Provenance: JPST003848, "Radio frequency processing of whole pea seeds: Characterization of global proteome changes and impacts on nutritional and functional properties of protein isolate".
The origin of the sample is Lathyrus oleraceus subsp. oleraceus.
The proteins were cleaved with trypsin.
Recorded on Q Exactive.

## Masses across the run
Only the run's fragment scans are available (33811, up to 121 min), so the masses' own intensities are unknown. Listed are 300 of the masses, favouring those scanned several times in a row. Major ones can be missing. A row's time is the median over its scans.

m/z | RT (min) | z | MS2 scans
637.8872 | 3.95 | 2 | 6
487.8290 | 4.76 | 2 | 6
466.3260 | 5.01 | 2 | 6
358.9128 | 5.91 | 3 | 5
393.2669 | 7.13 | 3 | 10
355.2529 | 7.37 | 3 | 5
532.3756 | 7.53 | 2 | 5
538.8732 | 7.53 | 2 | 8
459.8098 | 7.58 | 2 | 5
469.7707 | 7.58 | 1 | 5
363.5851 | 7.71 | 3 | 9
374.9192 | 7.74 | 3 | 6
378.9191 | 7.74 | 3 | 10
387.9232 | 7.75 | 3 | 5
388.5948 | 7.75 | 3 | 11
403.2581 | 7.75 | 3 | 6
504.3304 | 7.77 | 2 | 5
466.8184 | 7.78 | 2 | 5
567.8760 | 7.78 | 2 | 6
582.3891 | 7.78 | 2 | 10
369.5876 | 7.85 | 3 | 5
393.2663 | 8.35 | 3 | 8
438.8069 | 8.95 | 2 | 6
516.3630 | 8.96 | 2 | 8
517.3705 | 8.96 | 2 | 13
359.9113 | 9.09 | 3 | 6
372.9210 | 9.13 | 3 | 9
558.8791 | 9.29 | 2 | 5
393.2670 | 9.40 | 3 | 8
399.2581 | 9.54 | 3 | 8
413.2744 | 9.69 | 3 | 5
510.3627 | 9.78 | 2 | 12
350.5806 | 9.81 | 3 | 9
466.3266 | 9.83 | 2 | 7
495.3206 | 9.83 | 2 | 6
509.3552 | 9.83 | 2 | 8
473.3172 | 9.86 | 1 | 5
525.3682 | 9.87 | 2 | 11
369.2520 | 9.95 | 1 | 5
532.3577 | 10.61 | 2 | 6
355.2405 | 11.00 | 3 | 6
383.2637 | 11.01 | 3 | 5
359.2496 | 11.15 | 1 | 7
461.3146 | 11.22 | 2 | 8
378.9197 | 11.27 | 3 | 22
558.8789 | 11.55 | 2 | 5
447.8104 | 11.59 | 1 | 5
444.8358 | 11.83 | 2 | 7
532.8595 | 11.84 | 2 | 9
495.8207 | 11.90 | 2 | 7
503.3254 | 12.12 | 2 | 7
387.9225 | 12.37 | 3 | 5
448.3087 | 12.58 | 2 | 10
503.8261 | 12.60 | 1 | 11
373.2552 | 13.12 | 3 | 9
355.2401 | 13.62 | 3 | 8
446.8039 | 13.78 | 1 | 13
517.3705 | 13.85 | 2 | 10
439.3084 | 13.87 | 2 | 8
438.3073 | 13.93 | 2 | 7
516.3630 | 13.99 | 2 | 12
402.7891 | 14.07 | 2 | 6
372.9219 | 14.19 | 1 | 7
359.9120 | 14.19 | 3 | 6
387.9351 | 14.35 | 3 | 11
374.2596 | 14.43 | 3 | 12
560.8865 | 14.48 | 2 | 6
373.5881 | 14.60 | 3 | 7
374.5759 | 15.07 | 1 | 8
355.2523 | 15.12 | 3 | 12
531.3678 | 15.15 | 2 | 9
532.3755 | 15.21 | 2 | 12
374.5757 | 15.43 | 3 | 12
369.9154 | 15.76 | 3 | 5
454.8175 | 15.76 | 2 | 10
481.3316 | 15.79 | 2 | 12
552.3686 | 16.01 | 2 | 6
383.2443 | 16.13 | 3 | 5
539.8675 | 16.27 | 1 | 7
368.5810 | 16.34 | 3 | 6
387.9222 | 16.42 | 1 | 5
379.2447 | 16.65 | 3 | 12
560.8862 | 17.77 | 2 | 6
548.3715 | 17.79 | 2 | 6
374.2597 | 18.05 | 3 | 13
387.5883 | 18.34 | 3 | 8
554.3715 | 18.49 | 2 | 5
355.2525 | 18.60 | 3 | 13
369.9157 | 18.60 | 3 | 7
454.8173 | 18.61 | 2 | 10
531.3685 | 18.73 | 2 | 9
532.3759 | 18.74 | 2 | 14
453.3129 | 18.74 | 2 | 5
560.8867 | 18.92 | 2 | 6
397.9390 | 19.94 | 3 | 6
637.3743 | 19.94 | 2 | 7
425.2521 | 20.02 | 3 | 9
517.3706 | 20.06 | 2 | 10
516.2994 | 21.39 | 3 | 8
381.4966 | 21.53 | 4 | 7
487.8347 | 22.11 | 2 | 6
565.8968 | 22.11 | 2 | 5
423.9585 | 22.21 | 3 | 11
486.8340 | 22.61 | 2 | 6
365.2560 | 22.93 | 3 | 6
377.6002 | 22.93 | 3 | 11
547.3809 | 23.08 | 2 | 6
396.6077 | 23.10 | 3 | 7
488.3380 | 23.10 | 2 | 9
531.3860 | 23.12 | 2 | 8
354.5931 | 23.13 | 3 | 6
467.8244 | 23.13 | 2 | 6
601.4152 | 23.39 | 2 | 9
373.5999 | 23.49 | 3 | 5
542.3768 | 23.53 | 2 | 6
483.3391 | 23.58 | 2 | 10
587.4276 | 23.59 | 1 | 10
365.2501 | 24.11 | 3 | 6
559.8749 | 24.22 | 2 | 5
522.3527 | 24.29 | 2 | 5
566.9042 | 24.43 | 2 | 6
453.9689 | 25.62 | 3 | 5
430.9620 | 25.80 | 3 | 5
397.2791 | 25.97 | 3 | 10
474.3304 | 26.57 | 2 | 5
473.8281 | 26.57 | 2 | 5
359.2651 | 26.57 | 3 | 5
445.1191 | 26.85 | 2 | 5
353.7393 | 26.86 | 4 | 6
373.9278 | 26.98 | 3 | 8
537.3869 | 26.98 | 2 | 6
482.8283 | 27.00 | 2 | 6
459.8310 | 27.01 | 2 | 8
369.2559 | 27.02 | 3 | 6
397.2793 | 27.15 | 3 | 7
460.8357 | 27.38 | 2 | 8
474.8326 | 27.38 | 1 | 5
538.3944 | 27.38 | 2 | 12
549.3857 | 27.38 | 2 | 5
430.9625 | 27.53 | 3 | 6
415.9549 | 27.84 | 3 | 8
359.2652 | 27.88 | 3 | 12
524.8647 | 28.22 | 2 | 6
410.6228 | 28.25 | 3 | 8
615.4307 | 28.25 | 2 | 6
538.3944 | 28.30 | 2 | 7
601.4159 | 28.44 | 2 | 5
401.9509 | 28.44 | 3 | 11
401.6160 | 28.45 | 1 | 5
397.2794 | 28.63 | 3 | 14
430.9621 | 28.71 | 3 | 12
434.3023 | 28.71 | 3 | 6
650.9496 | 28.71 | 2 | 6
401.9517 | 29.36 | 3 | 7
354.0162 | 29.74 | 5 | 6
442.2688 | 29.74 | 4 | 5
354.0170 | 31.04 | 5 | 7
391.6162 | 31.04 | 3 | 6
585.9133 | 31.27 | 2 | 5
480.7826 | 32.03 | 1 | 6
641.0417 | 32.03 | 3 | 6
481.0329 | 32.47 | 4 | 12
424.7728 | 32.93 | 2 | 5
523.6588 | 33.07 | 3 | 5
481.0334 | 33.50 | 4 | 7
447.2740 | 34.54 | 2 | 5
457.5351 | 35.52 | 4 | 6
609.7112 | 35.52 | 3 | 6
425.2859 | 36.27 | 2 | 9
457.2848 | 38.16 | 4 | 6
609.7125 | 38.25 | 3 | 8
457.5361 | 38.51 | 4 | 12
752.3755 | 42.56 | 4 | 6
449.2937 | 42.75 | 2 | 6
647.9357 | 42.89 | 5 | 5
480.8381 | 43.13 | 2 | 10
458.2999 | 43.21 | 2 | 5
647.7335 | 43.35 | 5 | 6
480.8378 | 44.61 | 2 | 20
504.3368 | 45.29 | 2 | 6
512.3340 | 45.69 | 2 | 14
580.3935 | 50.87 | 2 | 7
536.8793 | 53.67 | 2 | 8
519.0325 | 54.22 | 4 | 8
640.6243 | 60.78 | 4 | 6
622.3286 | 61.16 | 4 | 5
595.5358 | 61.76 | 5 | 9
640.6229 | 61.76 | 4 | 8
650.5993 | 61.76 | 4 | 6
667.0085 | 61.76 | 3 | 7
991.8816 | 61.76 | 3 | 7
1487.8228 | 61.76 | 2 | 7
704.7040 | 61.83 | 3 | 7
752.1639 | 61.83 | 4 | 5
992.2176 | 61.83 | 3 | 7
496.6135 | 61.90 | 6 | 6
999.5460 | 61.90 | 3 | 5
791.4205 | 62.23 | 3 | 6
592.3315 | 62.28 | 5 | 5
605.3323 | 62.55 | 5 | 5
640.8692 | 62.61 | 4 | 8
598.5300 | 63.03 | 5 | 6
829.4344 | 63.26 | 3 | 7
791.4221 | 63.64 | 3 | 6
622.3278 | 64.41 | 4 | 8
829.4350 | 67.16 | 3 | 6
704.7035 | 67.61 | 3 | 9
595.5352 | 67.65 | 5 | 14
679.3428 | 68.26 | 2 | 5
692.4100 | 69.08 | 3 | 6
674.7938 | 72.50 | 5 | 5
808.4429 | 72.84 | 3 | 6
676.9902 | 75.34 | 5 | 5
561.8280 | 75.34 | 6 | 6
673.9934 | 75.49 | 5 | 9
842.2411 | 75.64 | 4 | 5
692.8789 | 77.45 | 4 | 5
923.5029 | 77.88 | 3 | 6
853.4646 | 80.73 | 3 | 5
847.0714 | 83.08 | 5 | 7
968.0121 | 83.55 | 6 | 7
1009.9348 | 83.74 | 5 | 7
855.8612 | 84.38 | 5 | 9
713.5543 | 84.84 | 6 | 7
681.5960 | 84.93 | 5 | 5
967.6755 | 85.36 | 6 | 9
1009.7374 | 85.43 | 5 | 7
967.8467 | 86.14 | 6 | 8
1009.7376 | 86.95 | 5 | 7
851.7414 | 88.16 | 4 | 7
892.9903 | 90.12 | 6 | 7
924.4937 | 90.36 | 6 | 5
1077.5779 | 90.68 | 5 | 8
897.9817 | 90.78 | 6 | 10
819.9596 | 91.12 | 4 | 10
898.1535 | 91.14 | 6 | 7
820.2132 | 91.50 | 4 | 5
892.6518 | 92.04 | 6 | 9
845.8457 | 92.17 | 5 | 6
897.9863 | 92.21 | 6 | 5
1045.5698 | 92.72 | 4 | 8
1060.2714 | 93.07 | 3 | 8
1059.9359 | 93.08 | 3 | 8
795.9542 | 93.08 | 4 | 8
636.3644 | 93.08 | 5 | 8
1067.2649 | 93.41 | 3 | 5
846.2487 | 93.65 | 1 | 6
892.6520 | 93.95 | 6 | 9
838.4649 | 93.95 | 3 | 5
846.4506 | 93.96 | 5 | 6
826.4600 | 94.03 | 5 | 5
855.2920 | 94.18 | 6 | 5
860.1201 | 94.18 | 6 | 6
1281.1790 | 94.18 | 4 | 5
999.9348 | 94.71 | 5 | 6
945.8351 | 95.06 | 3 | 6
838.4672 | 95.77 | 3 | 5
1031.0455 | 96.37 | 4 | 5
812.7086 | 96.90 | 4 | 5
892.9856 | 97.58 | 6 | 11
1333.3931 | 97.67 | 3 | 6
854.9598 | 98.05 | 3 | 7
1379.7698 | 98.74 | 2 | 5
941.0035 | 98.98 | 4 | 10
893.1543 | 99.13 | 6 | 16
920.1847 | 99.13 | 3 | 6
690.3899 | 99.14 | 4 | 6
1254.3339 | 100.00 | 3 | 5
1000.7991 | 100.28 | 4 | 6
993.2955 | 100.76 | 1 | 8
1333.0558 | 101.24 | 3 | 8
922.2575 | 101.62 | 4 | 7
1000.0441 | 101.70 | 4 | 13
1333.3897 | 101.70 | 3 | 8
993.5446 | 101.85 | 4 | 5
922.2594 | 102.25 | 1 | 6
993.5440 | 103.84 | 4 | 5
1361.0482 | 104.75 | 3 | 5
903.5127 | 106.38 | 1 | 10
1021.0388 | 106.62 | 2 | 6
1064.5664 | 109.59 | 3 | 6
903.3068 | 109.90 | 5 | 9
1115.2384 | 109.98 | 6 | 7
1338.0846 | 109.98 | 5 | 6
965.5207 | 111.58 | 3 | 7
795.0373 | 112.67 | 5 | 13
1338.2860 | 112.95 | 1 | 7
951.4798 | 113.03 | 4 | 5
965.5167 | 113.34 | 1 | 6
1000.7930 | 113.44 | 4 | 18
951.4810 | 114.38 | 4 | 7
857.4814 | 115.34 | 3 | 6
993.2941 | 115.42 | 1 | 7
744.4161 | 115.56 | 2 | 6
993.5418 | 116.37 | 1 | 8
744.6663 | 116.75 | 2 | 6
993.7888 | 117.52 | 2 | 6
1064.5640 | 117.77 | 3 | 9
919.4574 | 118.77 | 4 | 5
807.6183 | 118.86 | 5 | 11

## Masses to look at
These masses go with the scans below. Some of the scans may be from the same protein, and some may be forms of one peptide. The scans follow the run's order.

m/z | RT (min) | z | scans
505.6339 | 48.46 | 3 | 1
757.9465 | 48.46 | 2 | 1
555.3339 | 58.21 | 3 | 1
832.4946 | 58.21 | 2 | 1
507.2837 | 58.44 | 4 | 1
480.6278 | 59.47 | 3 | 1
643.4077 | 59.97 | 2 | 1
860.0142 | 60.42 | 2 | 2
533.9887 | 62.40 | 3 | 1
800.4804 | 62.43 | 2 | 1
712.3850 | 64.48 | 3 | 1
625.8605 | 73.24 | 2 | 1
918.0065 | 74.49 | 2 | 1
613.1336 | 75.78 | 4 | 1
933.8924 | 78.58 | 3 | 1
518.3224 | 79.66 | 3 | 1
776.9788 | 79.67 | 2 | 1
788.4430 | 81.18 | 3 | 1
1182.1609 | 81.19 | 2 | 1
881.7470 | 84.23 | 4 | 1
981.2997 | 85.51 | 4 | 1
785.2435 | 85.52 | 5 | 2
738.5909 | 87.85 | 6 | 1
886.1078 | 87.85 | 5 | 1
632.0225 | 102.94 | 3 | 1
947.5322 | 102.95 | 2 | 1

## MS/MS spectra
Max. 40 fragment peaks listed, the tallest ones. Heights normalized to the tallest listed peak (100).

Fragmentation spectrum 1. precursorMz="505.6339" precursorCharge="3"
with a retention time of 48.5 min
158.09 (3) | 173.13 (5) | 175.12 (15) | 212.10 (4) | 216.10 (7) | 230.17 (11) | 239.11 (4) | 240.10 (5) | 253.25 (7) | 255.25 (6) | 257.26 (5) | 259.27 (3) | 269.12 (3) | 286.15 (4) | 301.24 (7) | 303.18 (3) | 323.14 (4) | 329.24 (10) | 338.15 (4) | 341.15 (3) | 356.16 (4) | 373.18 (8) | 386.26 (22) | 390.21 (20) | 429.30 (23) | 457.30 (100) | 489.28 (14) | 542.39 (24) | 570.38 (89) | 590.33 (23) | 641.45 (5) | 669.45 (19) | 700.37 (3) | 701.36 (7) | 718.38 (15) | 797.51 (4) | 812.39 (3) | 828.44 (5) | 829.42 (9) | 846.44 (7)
Sequence: [TMT6plex]-VGALVQQTVSQR
Reliability: confident, 99%
Marked peaks:
y1-NH3	158.09
y1	175.12
internal-SQ	216.10
whole tag	230.17
y2-NH3	286.15
a1	301.24
y2	303.18
b1	329.24
y3-NH3	373.18
b2	386.26
y3	390.21
a3	429.30
b3	457.30
y4	489.28
a4	542.39
b4	570.38
y5	590.33
a5	641.45
b5	669.45
y6-H2O	700.37
y6-NH3	701.36
y6	718.38
b6	797.51
y7-H2O	828.44
y7-NH3	829.42
y7	846.44

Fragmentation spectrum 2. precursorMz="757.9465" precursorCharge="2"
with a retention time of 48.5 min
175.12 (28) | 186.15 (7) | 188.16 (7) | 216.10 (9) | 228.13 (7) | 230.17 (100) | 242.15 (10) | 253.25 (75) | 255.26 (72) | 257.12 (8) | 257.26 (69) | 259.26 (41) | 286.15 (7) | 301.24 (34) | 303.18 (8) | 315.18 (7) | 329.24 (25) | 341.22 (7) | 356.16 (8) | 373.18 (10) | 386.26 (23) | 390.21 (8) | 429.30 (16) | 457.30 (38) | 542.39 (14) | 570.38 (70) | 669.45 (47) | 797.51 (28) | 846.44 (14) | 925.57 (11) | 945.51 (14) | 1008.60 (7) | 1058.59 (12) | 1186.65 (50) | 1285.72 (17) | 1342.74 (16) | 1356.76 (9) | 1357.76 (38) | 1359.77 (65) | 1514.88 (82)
Same neutral mass as scan 1, in a different charge state and at about the same time. The peaks in common include scan 1's b3, b4, b5, b6, y1, y2, y3 and y7.
Sequence: [TMT6plex]-VGALVQQTVSQR
Reliability: confident, 99%
Marked peaks:
y1	175.12
internal-SQ	216.10
internal-VQ	228.13
whole tag	230.17
internal-GAL	242.15
internal-QQ	257.12
y2-NH3	286.15
a1	301.24
y2	303.18
b1	329.24
internal-LVQ	341.22
y3-NH3	373.18
b2	386.26
y3	390.21
a3	429.30
b3	457.30
a4	542.39
b4	570.38
b5	669.45
b6	797.51
y7	846.44
b7	925.57
y8	945.51
b8-H2O	1008.60
y9	1058.59
y11	1186.65
parent	1514.88

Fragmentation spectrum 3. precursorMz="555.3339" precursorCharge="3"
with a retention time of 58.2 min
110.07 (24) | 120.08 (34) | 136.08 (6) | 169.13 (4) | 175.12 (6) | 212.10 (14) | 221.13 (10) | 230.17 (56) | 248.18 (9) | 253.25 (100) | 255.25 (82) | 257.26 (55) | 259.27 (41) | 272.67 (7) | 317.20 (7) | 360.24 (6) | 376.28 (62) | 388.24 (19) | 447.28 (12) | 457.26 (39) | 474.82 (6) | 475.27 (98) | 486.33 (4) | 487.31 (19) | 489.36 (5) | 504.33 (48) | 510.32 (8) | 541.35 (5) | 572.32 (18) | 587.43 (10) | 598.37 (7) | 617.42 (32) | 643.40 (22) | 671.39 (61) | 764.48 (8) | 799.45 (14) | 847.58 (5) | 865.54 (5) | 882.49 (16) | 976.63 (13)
Sequence: [TMT6plex]-SASPVQTFLQK[TMT6plex]
Reliability: confident, 99%
Marked peaks:
imm(F)	120.08
whole tag	230.17
b1	317.20
a2	360.24
y1	376.28
b2	388.24
a3	447.28
b3-H2O	457.26
b3	475.27
y2-H2O	486.33
y2-NH3	487.31
y2	504.33
b4	572.32
y3	617.42
a5	643.40
b5	671.39
y4	764.48
b6	799.45
y5	865.54
b7-H2O	882.49

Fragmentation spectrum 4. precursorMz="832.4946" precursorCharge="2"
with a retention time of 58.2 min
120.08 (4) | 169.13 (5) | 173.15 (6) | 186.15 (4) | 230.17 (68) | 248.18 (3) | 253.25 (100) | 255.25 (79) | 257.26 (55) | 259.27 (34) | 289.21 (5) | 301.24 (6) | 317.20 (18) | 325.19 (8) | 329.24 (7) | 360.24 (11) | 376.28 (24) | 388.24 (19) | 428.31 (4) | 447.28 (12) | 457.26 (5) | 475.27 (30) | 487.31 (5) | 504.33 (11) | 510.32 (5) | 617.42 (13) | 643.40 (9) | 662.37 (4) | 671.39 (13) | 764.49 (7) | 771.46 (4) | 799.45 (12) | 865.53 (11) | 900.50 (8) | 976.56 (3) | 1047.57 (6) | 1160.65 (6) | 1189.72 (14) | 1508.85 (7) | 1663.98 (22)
The same neutral mass as scan 3, at another charge and at about the same time. The peaks in common include that scan's b3, b5, b6, y1, y2, y3, y4 and y5.
Sequence: [TMT6plex]-SASPVQTFLQK[TMT6plex]
Reliability: confident, 99%
Marked peaks:
imm(F)	120.08
whole tag	230.17
a1	289.21
b1	317.20
internal-PVQ	325.19
a2	360.24
y1	376.28
b2	388.24
a3	447.28
b3-H2O	457.26
b3	475.27
y2-NH3	487.31
y2	504.33
y3	617.42
a5	643.40
b5	671.39
y4	764.49
a6	771.46
b6	799.45
y5	865.53
b7	900.50
y6-NH3	976.56
b8	1047.57
b9	1160.65
y8	1189.72
parent	1663.98

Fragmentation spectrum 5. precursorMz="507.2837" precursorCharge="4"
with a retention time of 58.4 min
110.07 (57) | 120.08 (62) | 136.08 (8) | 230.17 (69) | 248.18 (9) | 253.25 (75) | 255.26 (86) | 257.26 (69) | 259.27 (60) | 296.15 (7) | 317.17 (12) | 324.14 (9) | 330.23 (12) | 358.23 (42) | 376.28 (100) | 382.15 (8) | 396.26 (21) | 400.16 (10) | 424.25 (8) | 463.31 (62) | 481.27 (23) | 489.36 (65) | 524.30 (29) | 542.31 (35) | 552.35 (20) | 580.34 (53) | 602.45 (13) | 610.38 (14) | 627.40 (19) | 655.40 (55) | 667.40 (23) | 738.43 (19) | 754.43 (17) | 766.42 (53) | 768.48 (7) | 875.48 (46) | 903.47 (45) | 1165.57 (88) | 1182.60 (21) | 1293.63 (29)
Sequence: [TMT6plex]-GHGVWHFDQMLLK[TMT6plex]
Reliability: confident, 99%
Marked peaks:
imm(H)	110.07
imm(F)	120.08
whole tag	230.17
internal-WH-CO	296.15
internal-WH	324.14
y1	376.28
a2	396.26
internal-HFD	400.16
b2	424.25
b3	481.27
y2	489.36
a4	552.35
b4	580.34
y3	602.45
a5	738.43
b5	766.42
a6	875.48
b6	903.47
b8	1165.57
b9	1293.63

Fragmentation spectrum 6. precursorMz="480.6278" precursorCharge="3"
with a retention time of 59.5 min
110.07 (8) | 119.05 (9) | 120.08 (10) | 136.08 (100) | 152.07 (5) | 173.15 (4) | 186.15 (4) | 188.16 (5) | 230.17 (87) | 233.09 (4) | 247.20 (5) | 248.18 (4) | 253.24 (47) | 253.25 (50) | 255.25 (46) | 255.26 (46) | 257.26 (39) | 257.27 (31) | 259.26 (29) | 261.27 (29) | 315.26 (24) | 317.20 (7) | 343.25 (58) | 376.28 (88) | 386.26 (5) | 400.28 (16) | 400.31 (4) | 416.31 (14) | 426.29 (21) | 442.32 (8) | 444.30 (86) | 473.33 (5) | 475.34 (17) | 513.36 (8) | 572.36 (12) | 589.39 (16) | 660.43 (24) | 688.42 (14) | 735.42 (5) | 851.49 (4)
Sequence: [TMT6plex]-LTPFYNVK[TMT6plex]
Reliability: confident, 99%
Marked peaks:
imm(F)	120.08
imm(Y)	136.08
whole tag	230.17
a1	315.26
b1	343.25
y1	376.28
a2	416.31
b2-H2O	426.29
b2	444.30
y2	475.34
a3	513.36
y3-NH3	572.36
y3	589.39
a4	660.43
b4	688.42
y4-NH3	735.42
b5	851.49

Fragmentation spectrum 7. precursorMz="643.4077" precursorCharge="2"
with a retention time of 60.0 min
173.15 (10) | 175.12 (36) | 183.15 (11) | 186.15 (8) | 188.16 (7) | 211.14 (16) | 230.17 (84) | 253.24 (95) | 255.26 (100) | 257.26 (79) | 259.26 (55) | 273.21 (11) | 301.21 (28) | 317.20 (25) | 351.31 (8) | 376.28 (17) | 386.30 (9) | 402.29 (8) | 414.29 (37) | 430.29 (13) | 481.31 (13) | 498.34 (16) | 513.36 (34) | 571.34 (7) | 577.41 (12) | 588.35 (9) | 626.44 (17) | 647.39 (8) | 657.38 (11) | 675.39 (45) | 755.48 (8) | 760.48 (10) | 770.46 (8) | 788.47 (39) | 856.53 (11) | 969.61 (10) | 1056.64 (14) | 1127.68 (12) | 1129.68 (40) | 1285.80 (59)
Sequence: [TMT6plex]-SITGSLPLIR
Reliability: confident, 99%
Marked peaks:
y1	175.12
whole tag	230.17
b1	317.20
a2	402.29
b2	430.29
y4-NH3	481.31
y4	498.34
b4	588.35
a5	647.39
b5-H2O	657.38
b5	675.39
y7	755.48
a6	760.48
b6-H2O	770.46
b6	788.47
y8	856.53
y9	969.61
parent	1285.80

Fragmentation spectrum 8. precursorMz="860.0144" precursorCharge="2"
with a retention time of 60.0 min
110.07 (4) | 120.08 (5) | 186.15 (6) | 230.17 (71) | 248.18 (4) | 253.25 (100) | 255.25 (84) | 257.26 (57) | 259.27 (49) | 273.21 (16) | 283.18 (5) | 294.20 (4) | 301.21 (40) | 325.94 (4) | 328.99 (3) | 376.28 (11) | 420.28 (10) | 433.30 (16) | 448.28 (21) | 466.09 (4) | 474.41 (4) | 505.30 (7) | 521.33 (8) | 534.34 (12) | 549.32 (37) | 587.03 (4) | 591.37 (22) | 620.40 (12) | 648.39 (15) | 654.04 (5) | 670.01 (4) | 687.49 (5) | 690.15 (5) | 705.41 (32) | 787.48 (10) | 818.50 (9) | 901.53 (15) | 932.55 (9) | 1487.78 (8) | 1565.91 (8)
Sequence: [TMT6plex]-AFTVGIGGPVGTGK[TMT6plex]
Reliability: confident, 99%
Marked peaks:
imm(F)	120.08
whole tag	230.17
a1	273.21
b1	301.21
y1	376.28
a2	420.28
y2	433.30
b2	448.28
a3	521.33
y3	534.34
b3	549.32
y4	591.37
a4	620.40
b4	648.39
b5	705.41
y6	787.48
b6	818.50
y8	901.53
b8	932.55

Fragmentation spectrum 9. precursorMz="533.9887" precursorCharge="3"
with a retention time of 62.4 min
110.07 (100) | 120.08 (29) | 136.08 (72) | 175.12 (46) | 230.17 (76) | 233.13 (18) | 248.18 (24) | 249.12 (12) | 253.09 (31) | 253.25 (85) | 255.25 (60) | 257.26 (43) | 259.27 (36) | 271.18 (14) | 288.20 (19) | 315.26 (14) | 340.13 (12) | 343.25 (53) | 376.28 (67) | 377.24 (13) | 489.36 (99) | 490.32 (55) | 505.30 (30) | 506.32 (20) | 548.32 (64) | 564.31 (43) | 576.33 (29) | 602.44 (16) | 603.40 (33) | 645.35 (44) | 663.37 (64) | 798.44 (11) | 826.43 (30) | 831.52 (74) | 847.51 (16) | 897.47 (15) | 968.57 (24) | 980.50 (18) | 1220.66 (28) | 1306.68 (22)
Sequence: [TMT6plex]-FQASYATILK[TMT6plex]
Reliability: confident, 99%
Marked peaks:
imm(F)	120.08
imm(Y)	136.08
whole tag	230.17
y1	376.28
b1	377.24
y2	489.36
b2	505.30
b3	576.33
y3	602.44
b4-H2O	645.35
b4	663.37
a5	798.44
b5	826.43
b6	897.47
b7-H2O	980.50

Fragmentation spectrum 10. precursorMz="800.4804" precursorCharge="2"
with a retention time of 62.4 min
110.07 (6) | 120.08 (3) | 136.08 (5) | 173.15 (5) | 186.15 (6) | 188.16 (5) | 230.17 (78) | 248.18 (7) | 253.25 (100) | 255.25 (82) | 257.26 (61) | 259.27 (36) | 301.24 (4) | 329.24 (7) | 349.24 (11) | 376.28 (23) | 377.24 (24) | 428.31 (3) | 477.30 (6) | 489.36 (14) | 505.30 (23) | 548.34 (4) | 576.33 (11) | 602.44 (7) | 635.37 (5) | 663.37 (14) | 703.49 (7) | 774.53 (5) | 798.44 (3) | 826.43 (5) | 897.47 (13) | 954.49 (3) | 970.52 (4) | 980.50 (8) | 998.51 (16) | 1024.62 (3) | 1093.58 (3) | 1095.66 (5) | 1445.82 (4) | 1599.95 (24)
Same neutral mass as scan 9, at another charge and at about the same time. Shared peaks include that scan's b2, b3, b4, b5, b6, y1, y2 and y3.
Sequence: [TMT6plex]-FQASYATILK[TMT6plex]
Reliability: confident, 99%
Marked peaks:
imm(F)	120.08
imm(Y)	136.08
whole tag	230.17
a1	349.24
y1	376.28
b1	377.24
a2	477.30
y2	489.36
b2	505.30
y8 2+	548.34
b3	576.33
y3	602.44
a4	635.37
b4	663.37
y4	703.49
y5	774.53
a5	798.44
b5	826.43
b6	897.47
a7	970.52
b7-H2O	980.50
b7	998.51
y7	1024.62
b8-H2O	1093.58
y8	1095.66
parent	1599.95

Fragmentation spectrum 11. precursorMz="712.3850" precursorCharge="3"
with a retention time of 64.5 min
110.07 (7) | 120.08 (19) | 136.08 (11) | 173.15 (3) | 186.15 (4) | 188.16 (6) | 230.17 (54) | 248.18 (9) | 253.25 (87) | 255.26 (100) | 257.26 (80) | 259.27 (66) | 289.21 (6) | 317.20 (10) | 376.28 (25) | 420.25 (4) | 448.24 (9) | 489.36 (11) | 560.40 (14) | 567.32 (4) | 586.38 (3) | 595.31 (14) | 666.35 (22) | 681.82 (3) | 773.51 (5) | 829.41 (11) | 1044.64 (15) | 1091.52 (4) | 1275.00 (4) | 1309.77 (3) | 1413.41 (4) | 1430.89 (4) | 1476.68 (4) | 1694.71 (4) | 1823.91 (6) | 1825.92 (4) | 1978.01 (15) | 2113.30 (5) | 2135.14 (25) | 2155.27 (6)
Sequence: [TMT6plex]-AMYAYFDRDNVALK[TMT6plex]
Reliability: confident, 99%
Marked peaks:
imm(F)	120.08
imm(Y)	136.08
whole tag	230.17
y1	376.28
y2	489.36
y3	560.40
a3	567.32
b3	595.31
b4	666.35
b9 2+	681.82
y5	773.51
b5	829.41
y7	1044.64
b10	1476.68
parent	2135.14

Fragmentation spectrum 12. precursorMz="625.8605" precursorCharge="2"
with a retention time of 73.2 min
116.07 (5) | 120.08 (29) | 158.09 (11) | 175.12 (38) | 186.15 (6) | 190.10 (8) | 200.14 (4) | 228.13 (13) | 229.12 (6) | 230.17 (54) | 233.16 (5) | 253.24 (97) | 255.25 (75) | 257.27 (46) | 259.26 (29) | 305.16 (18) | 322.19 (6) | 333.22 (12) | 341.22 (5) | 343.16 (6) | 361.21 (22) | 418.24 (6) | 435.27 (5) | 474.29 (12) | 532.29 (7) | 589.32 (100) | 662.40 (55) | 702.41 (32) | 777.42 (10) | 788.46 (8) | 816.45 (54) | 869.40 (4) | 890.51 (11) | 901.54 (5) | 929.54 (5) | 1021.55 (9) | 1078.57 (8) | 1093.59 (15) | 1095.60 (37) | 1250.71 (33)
Sequence: [TMT6plex]-MLDINLFR
Reliability: confident, 99%
Marked peaks:
imm(F)	120.08
y1-NH3	158.09
y1	175.12
internal-IN-CO	200.14
internal-IN	228.13
internal-LD	229.12
whole tag	230.17
y2-NH3	305.16
y2	322.19
a1	333.22
internal-INL	341.22
internal-DIN	343.16
b1	361.21
y3-NH3	418.24
y3	435.27
b2	474.29
y4-NH3	532.29
b3	589.32
y5	662.40
b4	702.41
y6	777.42
a5	788.46
b5	816.45
y7	890.51
a6	901.54
b6	929.54
parent	1250.71

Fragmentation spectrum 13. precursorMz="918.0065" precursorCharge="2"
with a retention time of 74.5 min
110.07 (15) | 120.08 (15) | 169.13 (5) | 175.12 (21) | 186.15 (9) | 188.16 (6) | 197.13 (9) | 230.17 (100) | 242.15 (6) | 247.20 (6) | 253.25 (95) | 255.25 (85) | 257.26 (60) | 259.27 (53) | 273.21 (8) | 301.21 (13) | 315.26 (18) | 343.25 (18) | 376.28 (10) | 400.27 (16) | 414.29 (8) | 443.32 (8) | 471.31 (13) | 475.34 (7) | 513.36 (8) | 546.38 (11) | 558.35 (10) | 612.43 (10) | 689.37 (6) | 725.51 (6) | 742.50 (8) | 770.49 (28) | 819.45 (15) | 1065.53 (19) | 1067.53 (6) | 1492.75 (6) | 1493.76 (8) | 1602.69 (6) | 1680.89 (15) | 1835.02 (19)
Sequence: [TMT6plex]-LGASFNMDQIQLIR
Reliability: confident, 99%
Marked peaks:
imm(F)	120.08
y1	175.12
whole tag	230.17
a1	315.26
b1	343.25
b2	400.27
a3	443.32
b3	471.31
b4	558.35
y6	770.49
b6	819.45
b8	1065.53
y13	1492.75
y13 iso1	1493.76

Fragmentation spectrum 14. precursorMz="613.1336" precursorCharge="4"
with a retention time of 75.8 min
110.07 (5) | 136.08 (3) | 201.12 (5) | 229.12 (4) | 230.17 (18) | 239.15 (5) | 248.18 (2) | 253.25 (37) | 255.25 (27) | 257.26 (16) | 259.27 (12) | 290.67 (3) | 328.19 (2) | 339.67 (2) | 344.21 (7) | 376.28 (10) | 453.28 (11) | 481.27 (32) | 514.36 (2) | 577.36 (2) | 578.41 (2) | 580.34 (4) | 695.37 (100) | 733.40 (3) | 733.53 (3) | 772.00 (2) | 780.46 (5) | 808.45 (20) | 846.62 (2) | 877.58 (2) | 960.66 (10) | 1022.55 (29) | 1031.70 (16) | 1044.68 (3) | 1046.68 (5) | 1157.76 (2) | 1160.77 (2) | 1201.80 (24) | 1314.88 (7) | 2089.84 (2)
Sequence: [TMT6plex]-NHVDLVDLLGIANLK[TMT6plex]K[TMT6plex]
Reliability: confident, 99%
Marked peaks:
imm(H)	110.07
internal-DL-CO	201.12
internal-DL	229.12
whole tag	230.17
b3 2+	290.67
internal-VDL	328.19
b4-NH3 2+	339.67
b1	344.21
y1	376.28
a2	453.28
b2	481.27
b3	580.34
b4	695.37
y2	733.53
y10 2+	772.00
a5	780.46
b5	808.45
y3	846.62
y4	960.66
b7	1022.55
y5	1031.70
y7	1201.80
y8	1314.88

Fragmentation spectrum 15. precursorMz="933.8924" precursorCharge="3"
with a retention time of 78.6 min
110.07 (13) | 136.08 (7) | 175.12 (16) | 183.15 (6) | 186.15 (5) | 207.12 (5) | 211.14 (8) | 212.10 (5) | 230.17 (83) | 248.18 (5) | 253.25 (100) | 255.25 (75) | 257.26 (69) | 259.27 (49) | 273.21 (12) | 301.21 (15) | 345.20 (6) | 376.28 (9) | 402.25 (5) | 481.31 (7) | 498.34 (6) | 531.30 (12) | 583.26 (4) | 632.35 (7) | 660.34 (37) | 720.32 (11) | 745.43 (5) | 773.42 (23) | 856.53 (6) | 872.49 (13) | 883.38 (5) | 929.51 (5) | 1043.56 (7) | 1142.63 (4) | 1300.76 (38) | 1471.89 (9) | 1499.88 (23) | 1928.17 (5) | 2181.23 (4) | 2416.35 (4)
Relative to scan 7, the neutral mass is about 1513.85 Da heavier. Shared peaks include that scan's y1, y4 and y8.
Sequence: [TMT6plex]-ATEEIVGNVK[TMT6plex]PFSITGSLPLIR
Reliability: fairly confident, 90%
Marked peaks:
y1	175.12
whole tag	230.17
a1	273.21
b1	301.21
b2	402.25
y4-NH3	481.31
y4	498.34
b3	531.30
a4	632.35
b4	660.34
a5	745.43
b5	773.42
y8	856.53
b6	872.49
b7	929.51
b8	1043.56
b9	1142.63
y12	1300.76
a10	1471.89
b10	1499.88

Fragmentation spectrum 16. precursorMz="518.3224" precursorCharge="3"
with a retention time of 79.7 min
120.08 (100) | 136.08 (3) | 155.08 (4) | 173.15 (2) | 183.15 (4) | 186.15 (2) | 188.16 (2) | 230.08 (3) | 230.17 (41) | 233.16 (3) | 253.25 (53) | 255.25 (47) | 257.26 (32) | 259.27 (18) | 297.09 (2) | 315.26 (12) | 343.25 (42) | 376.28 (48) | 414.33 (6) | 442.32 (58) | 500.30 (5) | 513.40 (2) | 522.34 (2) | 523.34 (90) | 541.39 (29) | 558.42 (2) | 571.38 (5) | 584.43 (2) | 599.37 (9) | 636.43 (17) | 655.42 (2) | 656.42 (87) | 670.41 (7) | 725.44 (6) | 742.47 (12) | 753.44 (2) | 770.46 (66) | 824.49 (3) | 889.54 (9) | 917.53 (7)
Sequence: [TMT6plex]-LVVDNFLFK[TMT6plex]
Reliability: confident, 99%
Marked peaks:
imm(F)	120.08
internal-DN	230.08
whole tag	230.17
a1	315.26
b1	343.25
y1	376.28
a2	414.33
b2	442.32
a3	513.40
y2	523.34
b3	541.39
y3	636.43
b4	656.42
a5	742.47
b5-NH3	753.44
b5	770.46
a6	889.54
b6	917.53

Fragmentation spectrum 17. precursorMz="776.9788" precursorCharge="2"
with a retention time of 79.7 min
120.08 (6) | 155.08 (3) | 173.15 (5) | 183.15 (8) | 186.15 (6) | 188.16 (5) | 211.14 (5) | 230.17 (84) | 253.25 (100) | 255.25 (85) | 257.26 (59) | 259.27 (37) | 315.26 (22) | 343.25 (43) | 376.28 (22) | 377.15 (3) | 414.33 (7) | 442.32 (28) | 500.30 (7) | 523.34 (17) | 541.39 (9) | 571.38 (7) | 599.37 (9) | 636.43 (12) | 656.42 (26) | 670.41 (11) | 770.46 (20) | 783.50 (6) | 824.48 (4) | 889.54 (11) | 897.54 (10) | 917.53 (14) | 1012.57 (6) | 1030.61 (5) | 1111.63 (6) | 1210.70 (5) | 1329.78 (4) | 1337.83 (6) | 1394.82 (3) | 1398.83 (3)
Same neutral mass as scan 16, at another charge and at about the same time. The peaks in common include scan 16's b2, b3, b4, b5, b6, y1, y2 and y3.
Sequence: [TMT6plex]-LVVDNFLFK[TMT6plex]
Reliability: confident, 99%
Marked peaks:
imm(F)	120.08
whole tag	230.17
a1	315.26
b1	343.25
y1	376.28
internal-DNF	377.15
a2	414.33
b2	442.32
y2	523.34
b3	541.39
y3	636.43
b4	656.42
b5	770.46
y4	783.50
a6	889.54
y5	897.54
b6	917.53
y6	1012.57
b7	1030.61
y7	1111.63
y8	1210.70

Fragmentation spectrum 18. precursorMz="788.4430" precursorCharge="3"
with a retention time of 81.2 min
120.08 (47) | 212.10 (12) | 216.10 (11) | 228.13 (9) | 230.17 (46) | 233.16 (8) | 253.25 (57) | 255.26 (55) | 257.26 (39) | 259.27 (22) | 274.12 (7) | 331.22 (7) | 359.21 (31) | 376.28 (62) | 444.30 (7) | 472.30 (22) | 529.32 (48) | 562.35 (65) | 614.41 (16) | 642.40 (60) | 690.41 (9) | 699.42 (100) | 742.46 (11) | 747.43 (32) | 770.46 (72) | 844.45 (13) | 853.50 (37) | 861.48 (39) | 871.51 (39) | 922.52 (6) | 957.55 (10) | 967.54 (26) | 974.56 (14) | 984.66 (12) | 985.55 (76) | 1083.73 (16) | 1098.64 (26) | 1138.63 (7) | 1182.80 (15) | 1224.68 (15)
Sequence: [TMT6plex]-EIGLGATNIGSFINGQWK[TMT6plex]
Reliability: confident, 99%
Marked peaks:
imm(F)	120.08
internal-TN	216.10
internal-NI	228.13
whole tag	230.17
a1	331.22
b1	359.21
y1	376.28
a2	444.30
b2	472.30
b3	529.32
y2	562.35
a4	614.41
b4	642.40
y3	690.41
b5	699.42
a6	742.46
y4	747.43
b6	770.46
y5-NH3	844.45
b7-H2O	853.50
y5	861.48
b7	871.51
b8-H2O	967.54
y6	974.56
b8	985.55
b9	1098.64
b10-NH3	1138.63
b11-H2O	1224.68

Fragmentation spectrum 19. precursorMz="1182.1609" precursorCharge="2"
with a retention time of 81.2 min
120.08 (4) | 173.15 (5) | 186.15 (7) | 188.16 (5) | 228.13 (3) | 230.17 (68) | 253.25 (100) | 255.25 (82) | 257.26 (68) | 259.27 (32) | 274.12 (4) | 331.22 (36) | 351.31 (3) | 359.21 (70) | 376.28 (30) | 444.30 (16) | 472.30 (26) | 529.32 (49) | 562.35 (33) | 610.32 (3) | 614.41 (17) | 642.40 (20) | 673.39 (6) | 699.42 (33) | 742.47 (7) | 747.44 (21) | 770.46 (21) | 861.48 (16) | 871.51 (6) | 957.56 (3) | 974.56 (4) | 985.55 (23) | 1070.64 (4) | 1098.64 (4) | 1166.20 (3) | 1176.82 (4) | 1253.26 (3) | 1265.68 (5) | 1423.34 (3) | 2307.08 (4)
The same neutral mass as scan 18, at another charge and at about the same time. The peaks in common include scan 18's b7, b8, b9, y1, y2, y4, y5 and y6.
Sequence: [TMT6plex]-EIGLGATNIGSFINGQWK[TMT6plex]
Reliability: confident, 99%
Marked peaks:
imm(F)	120.08
internal-NI	228.13
whole tag	230.17
a1	331.22
b1	359.21
y1	376.28
a2	444.30
b2	472.30
b3	529.32
y2	562.35
a4	614.41
b4	642.40
y3-NH3	673.39
b5	699.42
a6	742.47
y4	747.44
b6	770.46
y5	861.48
b7	871.51
a8	957.56
y6	974.56
b8	985.55
a9	1070.64
b9	1098.64
y9	1265.68

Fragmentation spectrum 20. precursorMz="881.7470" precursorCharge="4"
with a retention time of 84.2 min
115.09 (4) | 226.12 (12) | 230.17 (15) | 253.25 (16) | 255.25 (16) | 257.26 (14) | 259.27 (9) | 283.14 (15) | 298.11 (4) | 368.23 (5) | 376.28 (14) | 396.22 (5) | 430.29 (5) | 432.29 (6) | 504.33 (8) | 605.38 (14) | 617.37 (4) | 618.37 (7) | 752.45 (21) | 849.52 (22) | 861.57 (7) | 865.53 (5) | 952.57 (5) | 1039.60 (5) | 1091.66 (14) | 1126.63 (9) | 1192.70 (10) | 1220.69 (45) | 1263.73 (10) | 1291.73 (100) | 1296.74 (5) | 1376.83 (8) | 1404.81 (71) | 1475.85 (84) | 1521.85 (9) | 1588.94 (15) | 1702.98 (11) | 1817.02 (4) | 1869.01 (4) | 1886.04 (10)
Sequence: [TMT6plex]-FK[TMT6plex]DLEEAIALNNSVPQGLSSSIFTQK[TMT6plex]
Reliability: confident, 99%
Marked peaks:
internal-PQ	226.12
whole tag	230.17
internal-PQG	283.14
y1	376.28
internal-PQGL	396.22
y2	504.33
y3	605.38
y4	752.45
b3	849.52
y5	865.53
y6	952.57
y7	1039.60
b5	1091.66
y8	1126.63
a6	1192.70
b6	1220.69
a7	1263.73
b7	1291.73
y10	1296.74
a8	1376.83
b8	1404.81
b9	1475.85
y12	1521.85
b10	1588.94
b11	1702.98
b12	1817.02
b13-H2O	1886.04

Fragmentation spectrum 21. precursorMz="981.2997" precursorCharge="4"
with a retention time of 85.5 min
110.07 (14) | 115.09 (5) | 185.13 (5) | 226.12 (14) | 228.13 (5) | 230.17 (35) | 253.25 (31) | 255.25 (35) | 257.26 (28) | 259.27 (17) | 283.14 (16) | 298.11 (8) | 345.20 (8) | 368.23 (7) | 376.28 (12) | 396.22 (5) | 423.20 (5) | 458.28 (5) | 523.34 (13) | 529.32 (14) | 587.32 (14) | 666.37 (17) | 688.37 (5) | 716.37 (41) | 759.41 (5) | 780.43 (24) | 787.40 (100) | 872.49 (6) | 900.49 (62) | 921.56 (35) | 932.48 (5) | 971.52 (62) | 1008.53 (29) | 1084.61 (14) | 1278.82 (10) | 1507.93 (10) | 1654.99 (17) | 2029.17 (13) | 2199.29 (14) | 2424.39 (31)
Sequence: [TMT6plex]-DLEEAIALNNSVPQGLSSSIFTQK[TMT6plex]PSTIFK[TMT6plex]
Reliability: confident, 99%
Marked peaks:
internal-AI	185.13
internal-PQ	226.12
internal-LN	228.13
whole tag	230.17
internal-PQG	283.14
b1	345.20
y1	376.28
internal-PQGL	396.22
b2	458.28
y2	523.34
b3	587.32
a4	688.37
b4	716.37
a5	759.41
b5	787.40
a6	872.49
b6	900.49
y6	921.56
b7	971.52
b8	1084.61
y7	1278.82
y9	1507.93
y10	1654.99
y14	2029.17
y16	2199.29
y18	2424.39

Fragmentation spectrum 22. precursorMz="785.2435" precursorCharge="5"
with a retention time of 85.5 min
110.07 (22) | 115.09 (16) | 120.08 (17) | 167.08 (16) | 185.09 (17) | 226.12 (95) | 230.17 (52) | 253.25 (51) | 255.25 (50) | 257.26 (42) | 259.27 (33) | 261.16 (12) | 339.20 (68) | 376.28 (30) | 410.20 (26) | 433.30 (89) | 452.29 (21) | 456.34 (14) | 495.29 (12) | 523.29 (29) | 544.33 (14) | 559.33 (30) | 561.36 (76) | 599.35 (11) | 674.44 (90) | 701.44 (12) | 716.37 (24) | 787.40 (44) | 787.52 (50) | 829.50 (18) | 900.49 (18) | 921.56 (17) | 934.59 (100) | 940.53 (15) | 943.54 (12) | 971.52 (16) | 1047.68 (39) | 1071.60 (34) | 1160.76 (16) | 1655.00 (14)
Same neutral mass as scan 21, at another charge and at about the same time. Recurring here: that scan's b4, b5, b6, b7, y1, y6 and y10.
Sequence: [TMT6plex]-DLEEAIALNNSVPQGLSSSIFTQK[TMT6plex]PSTIFK[TMT6plex]
Reliability: tentative, 60%
Marked peaks:
imm(F)	120.08
whole tag	230.17
y1	376.28
a3	559.33
b4	716.37
b5	787.40
b6	900.49
y6	921.56
b7	971.52
y10	1655.00

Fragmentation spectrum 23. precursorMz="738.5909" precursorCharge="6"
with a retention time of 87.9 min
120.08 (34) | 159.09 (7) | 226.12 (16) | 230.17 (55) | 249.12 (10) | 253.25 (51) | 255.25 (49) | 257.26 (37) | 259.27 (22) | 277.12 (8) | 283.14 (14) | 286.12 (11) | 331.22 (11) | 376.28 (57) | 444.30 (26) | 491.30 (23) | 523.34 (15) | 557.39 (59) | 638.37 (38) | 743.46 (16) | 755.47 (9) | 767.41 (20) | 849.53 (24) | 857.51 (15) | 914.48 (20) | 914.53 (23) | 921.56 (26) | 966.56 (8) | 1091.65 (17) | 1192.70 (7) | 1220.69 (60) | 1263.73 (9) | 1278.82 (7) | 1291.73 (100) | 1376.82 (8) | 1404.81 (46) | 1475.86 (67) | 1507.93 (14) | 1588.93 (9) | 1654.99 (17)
Against scan 21, this peptide measures about 504.33 Da heavier. Recurring here: scan 21's y1, y2, y6, y7, y9 and y10. Moved by the same mass: scan 21's b1 to 849.53 (b3 here), b3 to 1091.65 (b5 here), b4 to 1220.69 (b6 here), b5 to 1291.73 (b7 here), b6 to 1404.81 (b8 here).
Sequence: [TMT6plex]-FK[TMT6plex]DLEEAIALNNSVPQGLSSSIFTQK[TMT6plex]PSTIFK[TMT6plex]
Reliability: fairly confident, 90%
Marked peaks:
imm(F)	120.08
internal-PQ	226.12
whole tag	230.17
internal-FT	249.12
internal-PQG	283.14
y1	376.28
y2	523.34
b3	849.53
y6	921.56
b5	1091.65
a6	1192.70
b6	1220.69
a7	1263.73
y7	1278.82
b7	1291.73
a8	1376.82
b8	1404.81
b9	1475.86
y9	1507.93
b10	1588.93
y10	1654.99
Likely also present: [TMT6plex]-TIIWNGPMGVFEFDK[TMT6plex] (3+, m/z 738.07): b2 444.30, y2 491.30, b3 557.39, y3 638.37, b4 743.46, y4 767.41, b5 857.51, y5 914.48, b6 914.53

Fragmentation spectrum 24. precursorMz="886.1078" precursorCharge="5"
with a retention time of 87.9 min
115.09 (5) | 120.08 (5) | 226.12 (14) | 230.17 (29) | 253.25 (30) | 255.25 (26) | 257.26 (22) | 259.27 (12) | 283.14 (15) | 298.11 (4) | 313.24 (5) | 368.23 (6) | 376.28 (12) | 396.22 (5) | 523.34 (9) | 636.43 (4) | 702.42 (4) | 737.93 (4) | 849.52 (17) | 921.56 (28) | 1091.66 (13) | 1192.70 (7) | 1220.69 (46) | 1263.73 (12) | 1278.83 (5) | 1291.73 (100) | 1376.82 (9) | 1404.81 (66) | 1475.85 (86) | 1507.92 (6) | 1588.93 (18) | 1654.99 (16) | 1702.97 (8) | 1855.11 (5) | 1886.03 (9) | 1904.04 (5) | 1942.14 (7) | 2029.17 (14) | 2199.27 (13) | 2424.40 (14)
The same neutral mass as scan 23, at another charge and at about the same time. The peaks in common include scan 23's b9, b10, y1, y2, y6, y7, y9 and y10.
Sequence: [TMT6plex]-FK[TMT6plex]DLEEAIALNNSVPQGLSSSIFTQK[TMT6plex]PSTIFK[TMT6plex]
Reliability: confident, 99%
Marked peaks:
imm(F)	120.08
internal-PQ	226.12
whole tag	230.17
internal-PQG	283.14
y1	376.28
internal-PQGL	396.22
y2	523.34
y3	636.43
b3	849.52
y6	921.56
b5	1091.66
a6	1192.70
b6	1220.69
a7	1263.73
y7	1278.83
b7	1291.73
a8	1376.82
b8	1404.81
b9	1475.85
y9	1507.92
b10	1588.93
y10	1654.99
b11	1702.97
y12	1855.11
b13-H2O	1886.03
b13	1904.04
y13	1942.14
y14	2029.17
y16	2199.27
y18	2424.40

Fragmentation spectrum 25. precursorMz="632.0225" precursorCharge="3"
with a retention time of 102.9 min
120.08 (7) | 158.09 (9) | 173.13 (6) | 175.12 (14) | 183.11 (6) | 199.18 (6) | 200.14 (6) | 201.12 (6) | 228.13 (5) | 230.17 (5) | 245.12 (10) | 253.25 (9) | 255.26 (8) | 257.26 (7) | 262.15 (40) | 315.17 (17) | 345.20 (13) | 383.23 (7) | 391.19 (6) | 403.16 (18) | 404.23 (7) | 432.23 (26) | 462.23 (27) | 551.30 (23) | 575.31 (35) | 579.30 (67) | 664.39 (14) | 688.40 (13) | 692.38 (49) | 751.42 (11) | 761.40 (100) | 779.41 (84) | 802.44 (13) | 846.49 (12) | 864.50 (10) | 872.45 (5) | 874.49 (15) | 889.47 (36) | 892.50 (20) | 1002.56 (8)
Sequence: [TMT6plex]-DSFLSLLSNLIAESR
Reliability: confident, 99%
Marked peaks:
imm(F)	120.08
y1-NH3	158.09
internal-LS-CO	173.13
y1	175.12
internal-LS-H2O	183.11
internal-NL-CO	200.14
internal-LS	201.12
internal-NL	228.13
whole tag	230.17
y2-NH3	245.12
y2	262.15
internal-LSN	315.17
b1	345.20
y3	391.19
a2	404.23
b2	432.23
y4	462.23
a3	551.30
y5	575.31
b3	579.30
a4	664.39
y6	688.40
b4	692.38
a5	751.42
b5-H2O	761.40
b5	779.41
y7	802.44
a6	864.50
y8-NH3	872.45
b6-H2O	874.49
y8	889.47
b6	892.50
y9	1002.56

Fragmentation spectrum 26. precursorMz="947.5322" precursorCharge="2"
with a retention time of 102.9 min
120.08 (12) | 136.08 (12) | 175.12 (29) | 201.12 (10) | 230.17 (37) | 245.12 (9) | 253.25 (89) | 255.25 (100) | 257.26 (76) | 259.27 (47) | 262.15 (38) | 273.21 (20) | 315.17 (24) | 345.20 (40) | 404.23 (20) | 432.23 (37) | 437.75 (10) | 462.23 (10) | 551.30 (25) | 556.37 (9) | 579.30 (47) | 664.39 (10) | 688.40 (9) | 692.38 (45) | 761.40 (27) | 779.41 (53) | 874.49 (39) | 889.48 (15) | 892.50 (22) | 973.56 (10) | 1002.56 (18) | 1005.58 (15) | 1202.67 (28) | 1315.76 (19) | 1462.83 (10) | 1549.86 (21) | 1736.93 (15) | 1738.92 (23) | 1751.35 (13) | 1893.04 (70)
Same neutral mass as scan 25, at another charge and at about the same time. Shared peaks include that scan's b5, b6, y1, y2, y4, y6, y8 and y9.
Sequence: [TMT6plex]-DSFLSLLSNLIAESR
Reliability: confident, 99%
Marked peaks:
imm(F)	120.08
y1	175.12
internal-LS	201.12
whole tag	230.17
y2-NH3	245.12
y2	262.15
internal-LSN	315.17
b1	345.20
a2	404.23
b2	432.23
y4	462.23
a3	551.30
b3	579.30
a4	664.39
y6	688.40
b4	692.38
b5-H2O	761.40
b5	779.41
b6-H2O	874.49
y8	889.48
b6	892.50
y9	1002.56
b7	1005.58
y11	1202.67
y12	1315.76
y13	1462.83
y14	1549.86

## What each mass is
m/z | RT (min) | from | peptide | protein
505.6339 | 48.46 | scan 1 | [TMT6plex]-VGALVQQTVSQR | Aldehyde dehydrogenase family 7 member A1 (P25795)
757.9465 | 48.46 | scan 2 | [TMT6plex]-VGALVQQTVSQR | Aldehyde dehydrogenase family 7 member A1 (P25795)
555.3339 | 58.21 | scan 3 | [TMT6plex]-SASPVQTFLQK[TMT6plex] | 4-hydroxy-tetrahydrodipicolinate reductase (A0A9D4XFA7)
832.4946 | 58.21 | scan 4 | [TMT6plex]-SASPVQTFLQK[TMT6plex] | 4-hydroxy-tetrahydrodipicolinate reductase (A0A9D4XFA7)
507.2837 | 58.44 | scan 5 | [TMT6plex]-GHGVWHFDQMLLK[TMT6plex] | Ferritin (A0A9D4YB96)
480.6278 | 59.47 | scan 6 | [TMT6plex]-LTPFYNVK[TMT6plex] | Acetylornithine deacetylase (A0A9D4YHB1)
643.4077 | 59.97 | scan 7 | [TMT6plex]-SITGSLPLIR | Acetylornithine deacetylase (A0A9D4YHB1)
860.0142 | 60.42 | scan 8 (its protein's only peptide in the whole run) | [TMT6plex]-AFTVGIGGPVGTGK[TMT6plex] | Urease accessory protein G (A0A9D4ZX84) (rests on one peptide)
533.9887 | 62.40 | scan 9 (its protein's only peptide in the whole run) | [TMT6plex]-FQASYATILK[TMT6plex] | Signal recognition particle 14 kDa protein (A0A9D5B7A5) (rests on one peptide)
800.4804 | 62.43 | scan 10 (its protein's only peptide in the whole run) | [TMT6plex]-FQASYATILK[TMT6plex] | Signal recognition particle 14 kDa protein (A0A9D5B7A5) (rests on one peptide)
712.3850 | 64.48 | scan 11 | [TMT6plex]-AMYAYFDRDNVALK[TMT6plex] | Ferritin (A0A9D4YB96)
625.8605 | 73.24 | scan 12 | [TMT6plex]-MLDINLFR | serine--tRNA ligase (A0A9D5AAJ3)
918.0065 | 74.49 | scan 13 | [TMT6plex]-LGASFNMDQIQLIR | 4-hydroxy-tetrahydrodipicolinate reductase (A0A9D4XFA7)
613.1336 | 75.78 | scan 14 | [TMT6plex]-NHVDLVDLLGIANLK[TMT6plex]K[TMT6plex] | serine--tRNA ligase (A0A9D5AAJ3)
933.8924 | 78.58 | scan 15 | [TMT6plex]-ATEEIVGNVK[TMT6plex]PFSITGSLPLIR | Acetylornithine deacetylase (A0A9D4YHB1)
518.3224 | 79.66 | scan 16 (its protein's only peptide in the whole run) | [TMT6plex]-LVVDNFLFK[TMT6plex] | isopentenyl-diphosphate Delta-isomerase (A0A9D4Y0M5) (rests on one peptide)
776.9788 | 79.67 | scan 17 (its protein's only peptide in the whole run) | [TMT6plex]-LVVDNFLFK[TMT6plex] | isopentenyl-diphosphate Delta-isomerase (A0A9D4Y0M5) (rests on one peptide)
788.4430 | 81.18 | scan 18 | [TMT6plex]-EIGLGATNIGSFINGQWK[TMT6plex] | Aldehyde dehydrogenase family 7 member A1 (P25795)
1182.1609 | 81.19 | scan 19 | [TMT6plex]-EIGLGATNIGSFINGQWK[TMT6plex] | Aldehyde dehydrogenase family 7 member A1 (P25795)
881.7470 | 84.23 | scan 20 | [TMT6plex]-FK[TMT6plex]DLEEAIALNNSVPQGLSSSIFTQK[TMT6plex] | Aldehyde dehydrogenase family 7 member A1 (P25795)
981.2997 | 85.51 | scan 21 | [TMT6plex]-DLEEAIALNNSVPQGLSSSIFTQK[TMT6plex]PSTIFK[TMT6plex] | Aldehyde dehydrogenase family 7 member A1 (P25795)
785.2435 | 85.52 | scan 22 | [TMT6plex]-DLEEAIALNNSVPQGLSSSIFTQK[TMT6plex]PSTIFK[TMT6plex] (uncertain) | Aldehyde dehydrogenase family 7 member A1 (P25795), if the peptide is right
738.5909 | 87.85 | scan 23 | [TMT6plex]-FK[TMT6plex]DLEEAIALNNSVPQGLSSSIFTQK[TMT6plex]PSTIFK[TMT6plex] | Aldehyde dehydrogenase family 7 member A1 (P25795)
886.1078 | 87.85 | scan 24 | [TMT6plex]-FK[TMT6plex]DLEEAIALNNSVPQGLSSSIFTQK[TMT6plex]PSTIFK[TMT6plex] | Aldehyde dehydrogenase family 7 member A1 (P25795)
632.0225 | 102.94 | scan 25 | [TMT6plex]-DSFLSLLSNLIAESR | Acetylornithine deacetylase (A0A9D4YHB1)
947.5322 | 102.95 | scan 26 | [TMT6plex]-DSFLSLLSNLIAESR | Acetylornithine deacetylase (A0A9D4YHB1)

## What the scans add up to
- Scans 1, 2, 18, 19, 20, 21, 23 and 24: 5 peptides of Aldehyde dehydrogenase family 7 member A1 (P25795). These scans cover residues 13-30, 248-259 and 407-438 of its 508 residues. Scan 22 may belong here too.
- Scans 3, 4 and 13: 2 peptides of 4-hydroxy-tetrahydrodipicolinate reductase (KIW84_042735, A0A9D4XFA7). These scans cover residues 50-60 and 248-261 of its 344 residues.
- Scans 5 and 11: 2 peptides of Ferritin (KIW84_021040, A0A9D4YB96). These scans cover residues 142-155 and 271-283 of its 289 residues.
- Scans 6, 7, 15, 25 and 26: 4 peptides of Acetylornithine deacetylase (KIW84_025080, A0A9D4YHB1). These scans cover residues 17-31, 296-303 and 369-390 of its 438 residues.
- Scans 12 and 14: 2 peptides of serine--tRNA ligase (KIW84_064047, A0A9D5AAJ3). These scans cover residues 1-8 and 142-157 of its 446 residues.